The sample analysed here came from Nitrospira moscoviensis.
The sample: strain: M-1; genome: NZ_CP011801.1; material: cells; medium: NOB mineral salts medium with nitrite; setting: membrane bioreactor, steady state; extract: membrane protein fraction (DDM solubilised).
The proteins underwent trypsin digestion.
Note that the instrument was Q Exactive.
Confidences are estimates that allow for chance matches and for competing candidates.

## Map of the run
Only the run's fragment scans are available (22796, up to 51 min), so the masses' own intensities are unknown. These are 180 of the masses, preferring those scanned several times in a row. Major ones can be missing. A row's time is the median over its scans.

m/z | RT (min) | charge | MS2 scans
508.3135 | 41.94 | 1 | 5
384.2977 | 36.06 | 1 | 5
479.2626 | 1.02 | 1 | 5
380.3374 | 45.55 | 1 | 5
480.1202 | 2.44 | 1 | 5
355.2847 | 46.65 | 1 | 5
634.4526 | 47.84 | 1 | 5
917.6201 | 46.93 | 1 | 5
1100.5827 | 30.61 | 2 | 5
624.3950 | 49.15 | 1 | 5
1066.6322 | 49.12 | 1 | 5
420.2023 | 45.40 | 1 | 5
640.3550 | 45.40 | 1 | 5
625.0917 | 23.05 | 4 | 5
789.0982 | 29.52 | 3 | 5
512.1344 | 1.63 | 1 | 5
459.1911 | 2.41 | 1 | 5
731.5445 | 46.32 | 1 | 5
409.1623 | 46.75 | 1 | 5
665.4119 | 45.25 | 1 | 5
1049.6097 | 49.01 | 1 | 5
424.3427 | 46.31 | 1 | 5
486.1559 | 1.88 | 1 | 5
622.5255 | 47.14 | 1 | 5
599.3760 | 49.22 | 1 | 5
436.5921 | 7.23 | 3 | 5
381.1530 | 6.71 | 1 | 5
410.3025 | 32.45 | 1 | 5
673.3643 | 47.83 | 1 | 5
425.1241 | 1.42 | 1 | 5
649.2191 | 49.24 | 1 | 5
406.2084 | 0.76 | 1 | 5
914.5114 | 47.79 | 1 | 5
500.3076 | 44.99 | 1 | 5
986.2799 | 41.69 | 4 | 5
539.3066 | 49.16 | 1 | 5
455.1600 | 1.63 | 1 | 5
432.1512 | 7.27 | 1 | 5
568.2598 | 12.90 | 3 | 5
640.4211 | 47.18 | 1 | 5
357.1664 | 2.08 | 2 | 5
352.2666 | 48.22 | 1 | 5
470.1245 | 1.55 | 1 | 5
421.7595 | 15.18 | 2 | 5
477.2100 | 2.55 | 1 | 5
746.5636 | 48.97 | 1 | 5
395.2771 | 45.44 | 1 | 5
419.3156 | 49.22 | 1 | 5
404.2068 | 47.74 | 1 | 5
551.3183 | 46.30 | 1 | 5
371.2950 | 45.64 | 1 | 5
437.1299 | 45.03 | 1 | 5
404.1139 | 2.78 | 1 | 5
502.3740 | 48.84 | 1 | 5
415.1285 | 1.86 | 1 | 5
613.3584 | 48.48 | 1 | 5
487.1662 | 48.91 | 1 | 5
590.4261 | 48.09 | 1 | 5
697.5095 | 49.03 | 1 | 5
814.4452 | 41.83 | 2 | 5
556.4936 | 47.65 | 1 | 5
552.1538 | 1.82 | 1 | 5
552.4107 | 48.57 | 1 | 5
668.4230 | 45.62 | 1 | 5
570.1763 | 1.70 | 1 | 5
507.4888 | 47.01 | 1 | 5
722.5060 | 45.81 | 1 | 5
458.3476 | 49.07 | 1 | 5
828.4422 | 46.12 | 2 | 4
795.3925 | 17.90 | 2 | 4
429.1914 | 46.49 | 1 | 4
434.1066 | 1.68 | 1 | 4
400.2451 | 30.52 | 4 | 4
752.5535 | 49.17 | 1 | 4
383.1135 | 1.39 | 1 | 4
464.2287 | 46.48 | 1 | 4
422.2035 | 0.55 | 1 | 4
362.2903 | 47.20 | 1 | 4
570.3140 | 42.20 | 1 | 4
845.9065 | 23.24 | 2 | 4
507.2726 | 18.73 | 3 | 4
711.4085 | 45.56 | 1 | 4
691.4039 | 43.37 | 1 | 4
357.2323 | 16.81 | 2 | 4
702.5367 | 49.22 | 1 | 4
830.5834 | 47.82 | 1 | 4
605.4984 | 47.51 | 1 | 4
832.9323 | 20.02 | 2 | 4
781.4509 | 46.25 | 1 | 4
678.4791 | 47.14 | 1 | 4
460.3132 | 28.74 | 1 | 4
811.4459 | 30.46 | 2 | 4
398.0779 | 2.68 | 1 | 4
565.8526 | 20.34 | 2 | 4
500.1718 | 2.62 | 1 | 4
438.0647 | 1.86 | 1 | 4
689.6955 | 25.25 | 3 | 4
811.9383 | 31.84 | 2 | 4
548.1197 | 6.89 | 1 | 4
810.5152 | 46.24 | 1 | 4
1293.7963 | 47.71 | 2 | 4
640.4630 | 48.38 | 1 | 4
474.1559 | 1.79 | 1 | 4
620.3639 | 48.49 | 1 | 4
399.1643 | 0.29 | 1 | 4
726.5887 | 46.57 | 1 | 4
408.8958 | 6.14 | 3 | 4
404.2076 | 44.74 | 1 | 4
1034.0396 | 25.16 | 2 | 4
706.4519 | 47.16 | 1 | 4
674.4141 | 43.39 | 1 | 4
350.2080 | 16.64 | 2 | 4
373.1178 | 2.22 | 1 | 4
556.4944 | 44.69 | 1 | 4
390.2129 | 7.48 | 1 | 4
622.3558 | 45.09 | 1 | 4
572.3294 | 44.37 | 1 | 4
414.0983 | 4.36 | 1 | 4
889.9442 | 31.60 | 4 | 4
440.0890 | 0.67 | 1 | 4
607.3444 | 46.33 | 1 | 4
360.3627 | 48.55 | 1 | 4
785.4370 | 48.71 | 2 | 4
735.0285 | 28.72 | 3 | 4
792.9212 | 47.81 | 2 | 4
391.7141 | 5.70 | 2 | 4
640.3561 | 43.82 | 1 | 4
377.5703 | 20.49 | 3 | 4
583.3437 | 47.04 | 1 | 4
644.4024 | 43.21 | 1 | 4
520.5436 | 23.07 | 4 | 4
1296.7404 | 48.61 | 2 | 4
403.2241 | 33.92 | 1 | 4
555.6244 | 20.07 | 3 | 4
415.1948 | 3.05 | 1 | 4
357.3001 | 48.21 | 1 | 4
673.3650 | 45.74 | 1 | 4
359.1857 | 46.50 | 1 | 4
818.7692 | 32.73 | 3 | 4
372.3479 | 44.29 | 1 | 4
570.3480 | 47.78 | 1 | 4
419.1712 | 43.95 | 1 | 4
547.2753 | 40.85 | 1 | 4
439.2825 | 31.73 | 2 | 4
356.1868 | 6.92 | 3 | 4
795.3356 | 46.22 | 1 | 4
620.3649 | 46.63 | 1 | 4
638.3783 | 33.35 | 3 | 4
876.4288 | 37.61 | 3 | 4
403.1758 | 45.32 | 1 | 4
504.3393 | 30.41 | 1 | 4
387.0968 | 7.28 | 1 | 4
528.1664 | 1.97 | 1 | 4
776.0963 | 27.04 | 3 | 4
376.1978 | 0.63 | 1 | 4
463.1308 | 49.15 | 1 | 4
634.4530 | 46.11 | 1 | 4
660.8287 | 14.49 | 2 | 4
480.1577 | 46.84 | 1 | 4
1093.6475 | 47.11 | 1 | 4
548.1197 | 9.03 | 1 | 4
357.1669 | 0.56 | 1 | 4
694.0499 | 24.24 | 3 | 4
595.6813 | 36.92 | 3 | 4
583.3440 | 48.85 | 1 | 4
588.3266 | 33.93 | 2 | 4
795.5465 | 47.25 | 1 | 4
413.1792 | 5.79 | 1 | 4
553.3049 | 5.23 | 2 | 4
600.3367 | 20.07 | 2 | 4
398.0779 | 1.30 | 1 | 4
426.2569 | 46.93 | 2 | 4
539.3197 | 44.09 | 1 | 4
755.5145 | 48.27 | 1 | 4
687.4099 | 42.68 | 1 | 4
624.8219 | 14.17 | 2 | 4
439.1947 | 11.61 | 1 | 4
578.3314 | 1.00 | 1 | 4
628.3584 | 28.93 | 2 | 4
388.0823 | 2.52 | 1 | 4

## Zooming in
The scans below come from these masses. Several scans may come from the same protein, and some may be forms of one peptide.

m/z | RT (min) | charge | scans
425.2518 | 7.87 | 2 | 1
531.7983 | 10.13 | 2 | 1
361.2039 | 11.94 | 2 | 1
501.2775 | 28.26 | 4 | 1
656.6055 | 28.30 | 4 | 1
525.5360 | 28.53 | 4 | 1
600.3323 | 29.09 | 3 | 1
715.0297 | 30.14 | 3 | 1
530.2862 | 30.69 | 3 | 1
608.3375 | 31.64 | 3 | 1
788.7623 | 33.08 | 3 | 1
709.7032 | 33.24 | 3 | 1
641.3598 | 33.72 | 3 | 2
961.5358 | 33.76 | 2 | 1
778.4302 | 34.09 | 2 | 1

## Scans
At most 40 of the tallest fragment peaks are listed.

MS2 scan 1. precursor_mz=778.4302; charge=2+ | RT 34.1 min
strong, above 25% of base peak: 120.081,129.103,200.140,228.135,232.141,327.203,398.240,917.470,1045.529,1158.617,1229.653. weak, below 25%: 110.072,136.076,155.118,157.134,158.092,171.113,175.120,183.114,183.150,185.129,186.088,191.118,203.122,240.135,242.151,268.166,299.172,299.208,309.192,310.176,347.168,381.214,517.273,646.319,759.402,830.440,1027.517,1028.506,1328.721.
Assignment: NLVAIQSALEAVDGR
Conf.: high
Source protein: Small ribosomal subunit protein uS4 (rpsD, A0A0K2G9P3)
Annotated peaks: 175.120 = y1 | 232.141 = y2 | 347.168 = y3 | 517.273 = y5 | 646.319 = y6 | 759.402 = y7 | 830.440 = y8 | 917.470 = y9 | 1045.529 = y10 | 1158.617 = y11 | 1229.653 = y12 | 1328.721 = y13 | 228.135 = b2 | 327.203 = b3 | 398.240 = b4 | 158.092 = y1-NH3 | 1027.517 = y10-H2O | 1028.506 = y10-NH3 | 309.192 = b3-H2O | 310.176 = b3-NH3 | 381.214 = b4-NH3 | 200.140 = a2 | 299.208 = a3 | 157.134 = internal AI-CO | 171.113 = internal VA | 185.129 = internal AI | 242.151 = internal IQ

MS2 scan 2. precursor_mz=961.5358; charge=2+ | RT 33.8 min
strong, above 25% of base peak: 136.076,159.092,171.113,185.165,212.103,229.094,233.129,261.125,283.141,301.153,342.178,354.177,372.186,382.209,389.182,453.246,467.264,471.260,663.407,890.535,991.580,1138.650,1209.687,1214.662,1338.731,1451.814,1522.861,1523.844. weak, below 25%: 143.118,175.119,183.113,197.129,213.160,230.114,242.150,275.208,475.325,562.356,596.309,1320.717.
Assignment: VAAGTALEAFTGAVTSSLKK
Conf.: high
Source protein: HU, DNA-binding transcriptional regulator, beta subunit (hupB, A0A0K2G735)
Annotated peaks: 275.208 = y2 | 475.325 = y4 | 562.356 = y5 | 663.407 = y6 | 890.535 = y9 | 991.580 = y10 | 1138.650 = y11 | 1209.687 = y12 | 1338.731 = y13 | 1451.814 = y14 | 1522.861 = y15 | 171.113 = b2 | 242.150 = b3 | 471.260 = b6 | 1320.717 = y13-H2O | 382.209 = b5-H2O | 453.246 = b6-H2O | 143.118 = a2 | 212.103 = internal AGT-H2O | 230.114 = internal AGT | 301.153 = internal AAGT

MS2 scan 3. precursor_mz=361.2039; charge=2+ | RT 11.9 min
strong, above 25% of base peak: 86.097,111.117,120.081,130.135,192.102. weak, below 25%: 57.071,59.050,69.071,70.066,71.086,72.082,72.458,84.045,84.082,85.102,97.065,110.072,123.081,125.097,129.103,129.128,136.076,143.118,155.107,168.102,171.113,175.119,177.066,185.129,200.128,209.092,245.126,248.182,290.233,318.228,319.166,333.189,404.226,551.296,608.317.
Assignment: LGFAASR
Conf.: high
Source protein: Small ribosomal subunit protein uS4 (rpsD, A0A0K2G9P3)
Annotated peaks: 175.119 = y1 | 333.189 = y3 | 404.226 = y4 | 551.296 = y5 | 608.317 = y6 | 171.113 = b2 | 245.126 = y2-NH3 | 143.118 = a2 | 86.097 = imm(L/I) | 120.081 = imm(F)

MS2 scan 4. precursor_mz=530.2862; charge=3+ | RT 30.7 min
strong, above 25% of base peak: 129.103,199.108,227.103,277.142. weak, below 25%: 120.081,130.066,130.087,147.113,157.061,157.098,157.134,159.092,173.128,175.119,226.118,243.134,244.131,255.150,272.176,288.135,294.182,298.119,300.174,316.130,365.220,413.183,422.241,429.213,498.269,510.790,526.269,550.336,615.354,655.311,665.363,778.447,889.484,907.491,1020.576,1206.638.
Assignment: GVPEWLELDKGAFK
Conf.: high
Source protein: Small ribosomal subunit protein uS4 (rpsD, A0A0K2G9P3)
Annotated peaks: 147.113 = y1 | 294.182 = y2 | 365.220 = y3 | 422.241 = y4 | 550.336 = y5 | 665.363 = y6 | 778.447 = y7 | 907.491 = y8 | 1020.576 = y9 | 510.790 = y9^2 | 157.098 = b2 | 130.087 = y1-NH3 | 889.484 = y8-H2O | 129.103 = a2 | 199.108 = internal PE-CO | 227.103 = internal PE | 243.134 = internal LE | 244.131 = internal DK | 272.176 = internal WL-CO | 288.135 = internal EW-CO | 298.119 = internal EW-H2O | 300.174 = internal WL | 316.130 = internal EW | 413.183 = internal PEW | 429.213 = internal EWL | 526.269 = internal PEWL | 655.311 = internal PEWLE | 120.081 = imm(F) | 159.092 = imm(W)

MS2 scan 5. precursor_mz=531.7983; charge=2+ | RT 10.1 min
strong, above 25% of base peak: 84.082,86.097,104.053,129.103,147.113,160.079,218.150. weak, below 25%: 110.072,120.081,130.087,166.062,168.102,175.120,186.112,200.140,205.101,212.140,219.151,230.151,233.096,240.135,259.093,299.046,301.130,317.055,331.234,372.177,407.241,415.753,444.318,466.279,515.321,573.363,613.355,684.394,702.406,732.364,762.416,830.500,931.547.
Assignment: MTKEELIAK
Conf.: high
Source protein: HU, DNA-binding transcriptional regulator, beta subunit (hupB, A0A0K2G735)
Annotated peaks: 147.113 = y1 | 218.150 = y2 | 331.234 = y3 | 444.318 = y4 | 573.363 = y5 | 702.406 = y6 | 830.500 = y7 | 415.753 = y7^2 | 931.547 = y8 | 466.279 = y8^2 | 233.096 = b2 | 732.364 = b6 | 129.103 = y1-H2O | 130.087 = y1-NH3 | 200.140 = y2-H2O | 684.394 = y6-H2O | 407.241 = y7-NH3^2 | 205.101 = a2 | 212.140 = internal TK-H2O | 230.151 = internal TK | 259.093 = internal EE | 372.177 = internal EEL | 84.082 = imm(K-NH3) | 86.097 = imm(L/I) | 104.053 = imm(M)

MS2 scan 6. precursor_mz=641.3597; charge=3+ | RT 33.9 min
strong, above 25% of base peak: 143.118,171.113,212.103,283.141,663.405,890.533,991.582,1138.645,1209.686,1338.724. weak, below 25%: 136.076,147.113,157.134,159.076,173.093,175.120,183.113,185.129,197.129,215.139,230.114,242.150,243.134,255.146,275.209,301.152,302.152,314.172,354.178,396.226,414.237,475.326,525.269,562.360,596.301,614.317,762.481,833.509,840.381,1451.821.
Same neutral mass as scan 2, in a different charge state and at about the same time. Recurring here: scan 2's y5, y6, y9, y10, y11, y12, y13 and y14.
Assignment: VAAGTALEAFTGAVTSSLKK
Conf.: high
Source protein: HU, DNA-binding transcriptional regulator, beta subunit (hupB, A0A0K2G735)
Annotated peaks: 147.113 = y1 | 275.209 = y2 | 475.326 = y4 | 562.360 = y5 | 663.405 = y6 | 762.481 = y7 | 833.509 = y8 | 890.533 = y9 | 991.582 = y10 | 1138.645 = y11 | 1209.686 = y12 | 1338.724 = y13 | 1451.821 = y14 | 171.113 = b2 | 242.150 = b3 | 143.118 = a2 | 157.134 = internal AL-CO | 159.076 = internal GT | 173.093 = internal TA | 185.129 = internal AL | 212.103 = internal AGT-H2O | 215.139 = internal LE-CO | 230.114 = internal AGT | 243.134 = internal LE | 301.152 = internal AAGT | 314.172 = internal ALE

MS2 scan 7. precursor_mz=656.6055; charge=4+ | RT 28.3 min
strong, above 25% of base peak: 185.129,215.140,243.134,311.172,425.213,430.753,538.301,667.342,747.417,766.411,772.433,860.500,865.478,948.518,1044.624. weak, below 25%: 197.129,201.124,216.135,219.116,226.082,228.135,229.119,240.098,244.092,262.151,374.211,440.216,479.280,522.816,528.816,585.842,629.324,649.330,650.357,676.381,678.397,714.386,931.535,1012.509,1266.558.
Assignment: ALPAKEHIALPVNEQM[Oxidation]VVELYSR
Conf.: high
Source protein: Small ribosomal subunit protein uS4 (rpsD, A0A0K2G9P3)
Annotated peaks: 262.151 = y2 | 425.213 = y3 | 538.301 = y4 | 667.342 = y5 | 766.411 = y6 | 865.478 = y7 | 1012.509 = y8 | 185.129 = b2 | 747.417 = b7 | 374.211 = b7^2 | 860.500 = b8 | 430.753 = b8^2 | 931.535 = b9 | 1044.624 = b10 | 522.816 = b10^2 | 649.330 = y5-H2O | 948.518 = y8-CH4SO | 197.129 = internal PV | 201.124 = internal VE-CO | 215.140 = internal EL-CO | 226.082 = internal NE-H2O | 229.119 = internal VE | 243.134 = internal EL | 244.092 = internal NE | 311.172 = internal PVN | 440.216 = internal PVNE | 676.381 = internal PAKEHI

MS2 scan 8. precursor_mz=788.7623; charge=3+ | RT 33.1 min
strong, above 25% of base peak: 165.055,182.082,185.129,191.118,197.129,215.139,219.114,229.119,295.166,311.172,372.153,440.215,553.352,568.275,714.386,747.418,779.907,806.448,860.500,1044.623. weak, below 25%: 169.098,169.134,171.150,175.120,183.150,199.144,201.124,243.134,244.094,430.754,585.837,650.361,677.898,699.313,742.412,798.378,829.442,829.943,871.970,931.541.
Against scan 7, the neutral mass is about 259.13 Da lighter. The peaks in common include that scan's b2, b7, b8, b8^2, b9 and b10.
Assignment: ALPAKEHIALPVNEQMVVELY
Conf.: high
Source protein: Small ribosomal subunit protein uS4 (rpsD, A0A0K2G9P3)
Annotated peaks: 182.082 = y1 | 295.166 = y2 | 185.129 = b2 | 747.418 = b7 | 860.500 = b8 | 430.754 = b8^2 | 931.541 = b9 | 1044.623 = b10 | 677.898 = b13^2 | 806.448 = b15^2 | 871.970 = b16^2 | 311.172 = internal PVN | 372.153 = internal NEQ | 440.215 = internal PVNE | 568.275 = internal PVNEQ | 699.313 = internal PVNEQM

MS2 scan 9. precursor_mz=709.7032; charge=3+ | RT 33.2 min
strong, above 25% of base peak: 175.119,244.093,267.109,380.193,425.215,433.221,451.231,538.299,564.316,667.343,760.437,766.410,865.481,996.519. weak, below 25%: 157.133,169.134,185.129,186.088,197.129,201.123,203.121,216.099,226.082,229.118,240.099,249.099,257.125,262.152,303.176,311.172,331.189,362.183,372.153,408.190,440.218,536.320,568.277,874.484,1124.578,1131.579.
Relative to scan 7, the neutral mass is about 496.31 Da lighter. The peaks in common include scan 7's y2, y3, y4, y5, y6 and y7.
Assignment: EHIALPVNEQMVVELYSR
Conf.: high
Source protein: Small ribosomal subunit protein uS4 (rpsD, A0A0K2G9P3)
Annotated peaks: 175.119 = y1 | 262.152 = y2 | 425.215 = y3 | 538.299 = y4 | 667.343 = y5 | 766.410 = y6 | 865.481 = y7 | 996.519 = y8 | 1124.578 = y9 | 267.109 = b2 | 380.193 = b3 | 451.231 = b4 | 564.316 = b5 | 331.189 = b6^2 | 760.437 = b7 | 874.484 = b8 | 1131.579 = b10 | 408.190 = y3-NH3 | 249.099 = b2-H2O | 362.183 = b3-H2O | 433.221 = b4-H2O | 536.320 = a5 | 157.133 = internal IA-CO | 169.134 = internal PV-CO | 185.129 = internal IA | 197.129 = internal PV | 201.123 = internal VE-CO | 216.099 = internal NE-CO | 226.082 = internal NE-H2O | 229.118 = internal VE | 244.093 = internal NE | 311.172 = internal PVN | 372.153 = internal NEQ | 440.218 = internal PVNE | 568.277 = internal PVNEQ

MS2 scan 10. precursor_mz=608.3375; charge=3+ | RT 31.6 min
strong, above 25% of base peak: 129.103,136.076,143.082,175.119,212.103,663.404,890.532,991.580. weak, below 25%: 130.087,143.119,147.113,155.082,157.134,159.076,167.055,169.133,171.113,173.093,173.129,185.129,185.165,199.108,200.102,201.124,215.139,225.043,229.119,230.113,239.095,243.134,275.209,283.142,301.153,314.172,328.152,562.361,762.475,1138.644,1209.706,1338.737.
Against scan 2, this peptide measures about 99.07 Da lighter. Recurring here: that scan's y2, y5, y6, y9, y10, y11 and y13. Moved by the same mass: that scan's b3 to 143.082 (b2 here).
Assignment: AAGTALEAFTGAVTSSLKK
Conf.: high
Source protein: HU, DNA-binding transcriptional regulator, beta subunit (hupB, A0A0K2G735)
Annotated peaks: 147.113 = y1 | 275.209 = y2 | 562.361 = y5 | 663.404 = y6 | 762.475 = y7 | 890.532 = y9 | 991.580 = y10 | 1138.644 = y11 | 1338.737 = y13 | 143.082 = b2 | 200.102 = b3 | 301.153 = b4 | 129.103 = y1-H2O | 130.087 = y1-NH3 | 283.142 = b4-H2O | 212.103 = internal AGT-H2O | 230.113 = internal AGT | 314.172 = internal ALE

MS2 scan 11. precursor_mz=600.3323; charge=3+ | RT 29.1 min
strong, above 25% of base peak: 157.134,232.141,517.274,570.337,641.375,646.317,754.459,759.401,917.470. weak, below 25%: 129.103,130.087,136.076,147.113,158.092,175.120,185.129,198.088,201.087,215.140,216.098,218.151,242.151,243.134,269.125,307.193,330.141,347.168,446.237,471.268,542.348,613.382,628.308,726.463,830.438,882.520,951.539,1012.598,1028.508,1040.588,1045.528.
Against scan 1, the neutral mass is about 243.13 Da heavier. Recurring here: scan 1's y2, y3, y5, y6, y7, y8, y9 and y10. Moved by the same mass: scan 1's b2 to 471.268 (b4 here), b3 to 570.337 (b5 here), b4 to 641.375 (b6 here).
Assignment: SRNLVAIQSALEAVDGR
Conf.: high
Source protein: Small ribosomal subunit protein uS4 (rpsD, A0A0K2G9P3)
Annotated peaks: 175.120 = y1 | 232.141 = y2 | 347.168 = y3 | 446.237 = y4 | 517.274 = y5 | 646.317 = y6 | 759.401 = y7 | 830.438 = y8 | 917.470 = y9 | 1045.528 = y10 | 471.268 = b4 | 570.337 = b5 | 641.375 = b6 | 754.459 = b7 | 882.520 = b8 | 1040.588 = b10 | 158.092 = y1-NH3 | 330.141 = y3-NH3 | 628.308 = y6-H2O | 1028.508 = y10-NH3 | 951.539 = b9-H2O | 613.382 = a6 | 726.463 = a7 | 1012.598 = a10 | 157.134 = internal AI-CO | 185.129 = internal AI | 198.088 = internal QS-H2O | 201.087 = internal EA | 215.140 = internal LE-CO | 216.098 = internal QS | 242.151 = internal IQ | 243.134 = internal LE

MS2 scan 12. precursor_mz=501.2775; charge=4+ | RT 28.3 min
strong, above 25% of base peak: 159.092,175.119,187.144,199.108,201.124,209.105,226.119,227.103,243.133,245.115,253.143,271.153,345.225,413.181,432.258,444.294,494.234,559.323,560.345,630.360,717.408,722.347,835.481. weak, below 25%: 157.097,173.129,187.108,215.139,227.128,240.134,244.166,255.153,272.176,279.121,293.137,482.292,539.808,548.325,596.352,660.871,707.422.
Against scan 4, the neutral mass is about 413.24 Da heavier. The peaks in common include that scan's b2. Shifted by that mass, divided by the ion's charge: that scan's y2 to 707.422 (y6 here), y4 to 835.481 (y8 here), y9^2 to 717.408 (y13^2 here).
Assignment: GVPEWLELDKGAFKGTVR
Conf.: high
Source protein: Small ribosomal subunit protein uS4 (rpsD, A0A0K2G9P3)
Annotated peaks: 175.119 = y1 | 432.258 = y4 | 707.422 = y6 | 835.481 = y8 | 482.292 = y9^2 | 539.808 = y10^2 | 596.352 = y11^2 | 660.871 = y12^2 | 717.408 = y13^2 | 157.097 = b2 | 413.181 = internal PEW | 159.092 = imm(W)

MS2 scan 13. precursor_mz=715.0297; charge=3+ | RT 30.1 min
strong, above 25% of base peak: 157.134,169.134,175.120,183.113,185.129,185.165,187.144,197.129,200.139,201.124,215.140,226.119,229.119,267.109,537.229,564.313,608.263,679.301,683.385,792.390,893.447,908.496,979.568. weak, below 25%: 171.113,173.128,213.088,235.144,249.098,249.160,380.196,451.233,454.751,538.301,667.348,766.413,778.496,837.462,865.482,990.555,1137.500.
Compared with scan 9, this peptide measures about 15.98 Da heavier. Shared peaks include scan 9's b3, b4, b5, y1, y4, y5, y6 and y7.
Assignment: EHIALPVNEQM[Oxidation]VVELYSR
Conf.: fairly high
Source protein: Small ribosomal subunit protein uS4 (rpsD, A0A0K2G9P3)
Annotated peaks: 175.120 = y1 | 538.301 = y4 | 667.348 = y5 | 766.413 = y6 | 865.482 = y7 | 267.109 = b2 | 380.196 = b3 | 451.233 = b4 | 226.119 = b4^2 | 564.313 = b5 | 249.098 = b2-H2O

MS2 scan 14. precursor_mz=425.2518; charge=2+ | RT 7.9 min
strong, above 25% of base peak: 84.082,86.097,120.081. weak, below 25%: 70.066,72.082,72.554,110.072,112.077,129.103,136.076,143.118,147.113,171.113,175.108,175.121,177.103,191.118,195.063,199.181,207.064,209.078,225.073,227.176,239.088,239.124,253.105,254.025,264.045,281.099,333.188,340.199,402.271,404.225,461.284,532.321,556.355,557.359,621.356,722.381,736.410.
Relative to scan 3, the neutral mass is about 128.10 Da heavier. The peaks in common include scan 3's b2. Moved by the same mass: that scan's y3 to 461.284 (y4 here), y4 to 532.321 (y5 here), y6 to 736.410 (y7 here).
Assignment: LGFAASRK
Conf.: high
Source protein: Small ribosomal subunit protein uS4 (rpsD, A0A0K2G9P3)
Annotated peaks: 147.113 = y1 | 461.284 = y4 | 532.321 = y5 | 340.199 = y6^2 | 736.410 = y7 | 171.113 = b2 | 129.103 = y1-H2O | 143.118 = a2 | 84.082 = imm(K-NH3) | 86.097 = imm(L/I) | 120.081 = imm(F)

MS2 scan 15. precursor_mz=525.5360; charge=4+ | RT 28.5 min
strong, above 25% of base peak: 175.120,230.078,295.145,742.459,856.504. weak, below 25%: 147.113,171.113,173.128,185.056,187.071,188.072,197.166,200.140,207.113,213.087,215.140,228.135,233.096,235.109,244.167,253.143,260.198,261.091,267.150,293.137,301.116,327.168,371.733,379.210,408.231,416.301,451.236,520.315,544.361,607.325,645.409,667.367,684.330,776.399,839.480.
Assignment: MKFFLYADNLNPTQLKR
Conf.: high
Source protein: Gamma-glutamylcyclotransferase (NITMOv2_1740, A0A0K2GB37)
Annotated peaks: 175.120 = y1 | 416.301 = y3 | 544.361 = y4 | 645.409 = y5 | 742.459 = y6 | 371.733 = y6^2 | 856.504 = y7 | 667.367 = b5 | 451.236 = b7^2 | 200.140 = y3-NH3^2 | 839.480 = y7-NH3 | 187.071 = internal AD | 207.113 = internal YA-CO | 228.135 = internal NL | 230.078 = internal DN | 235.109 = internal YA | 267.150 = internal FF-CO | 295.145 = internal FF | 301.116 = internal ADN | 327.168 = internal PTQ | 408.231 = internal FFL

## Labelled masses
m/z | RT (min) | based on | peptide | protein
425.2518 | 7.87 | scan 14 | LGFAASRK | rpsD
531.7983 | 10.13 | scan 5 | MTKEELIAK | hupB
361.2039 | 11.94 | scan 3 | LGFAASR | rpsD
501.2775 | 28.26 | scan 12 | GVPEWLELDKGAFKGTVR | rpsD
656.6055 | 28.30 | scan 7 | ALPAKEHIALPVNEQM[Oxidation]VVELYSR | rpsD
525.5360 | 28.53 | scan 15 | MKFFLYADNLNPTQLKR | Gamma-glutamylcyclotransferase (A0A0K2GB37)
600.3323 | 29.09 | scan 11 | SRNLVAIQSALEAVDGR | rpsD
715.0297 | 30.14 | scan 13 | EHIALPVNEQM[Oxidation]VVELYSR | rpsD
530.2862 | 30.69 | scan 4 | GVPEWLELDKGAFK | rpsD
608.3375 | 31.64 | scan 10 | AAGTALEAFTGAVTSSLKK | hupB
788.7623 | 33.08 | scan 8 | ALPAKEHIALPVNEQMVVELY | rpsD
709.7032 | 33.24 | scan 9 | EHIALPVNEQMVVELYSR | rpsD
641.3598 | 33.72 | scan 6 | VAAGTALEAFTGAVTSSLKK | hupB
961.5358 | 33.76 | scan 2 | VAAGTALEAFTGAVTSSLKK | hupB
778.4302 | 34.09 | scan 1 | NLVAIQSALEAVDGR | rpsD

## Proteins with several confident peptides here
- Scans 1, 3, 4, 7, 8, 9, 11, 12, 13 and 14: 9 peptides of Small ribosomal subunit protein uS4 (rpsD, A0A0K2G9P3). These scans cover residues 107-114 and 151-208 of its 208 residues.
- Scans 2, 5, 6 and 10: 3 peptides of HU, DNA-binding transcriptional regulator, beta subunit (hupB, A0A0K2G735). These scans cover residues 1-9 and 19-38 of its 90 residues.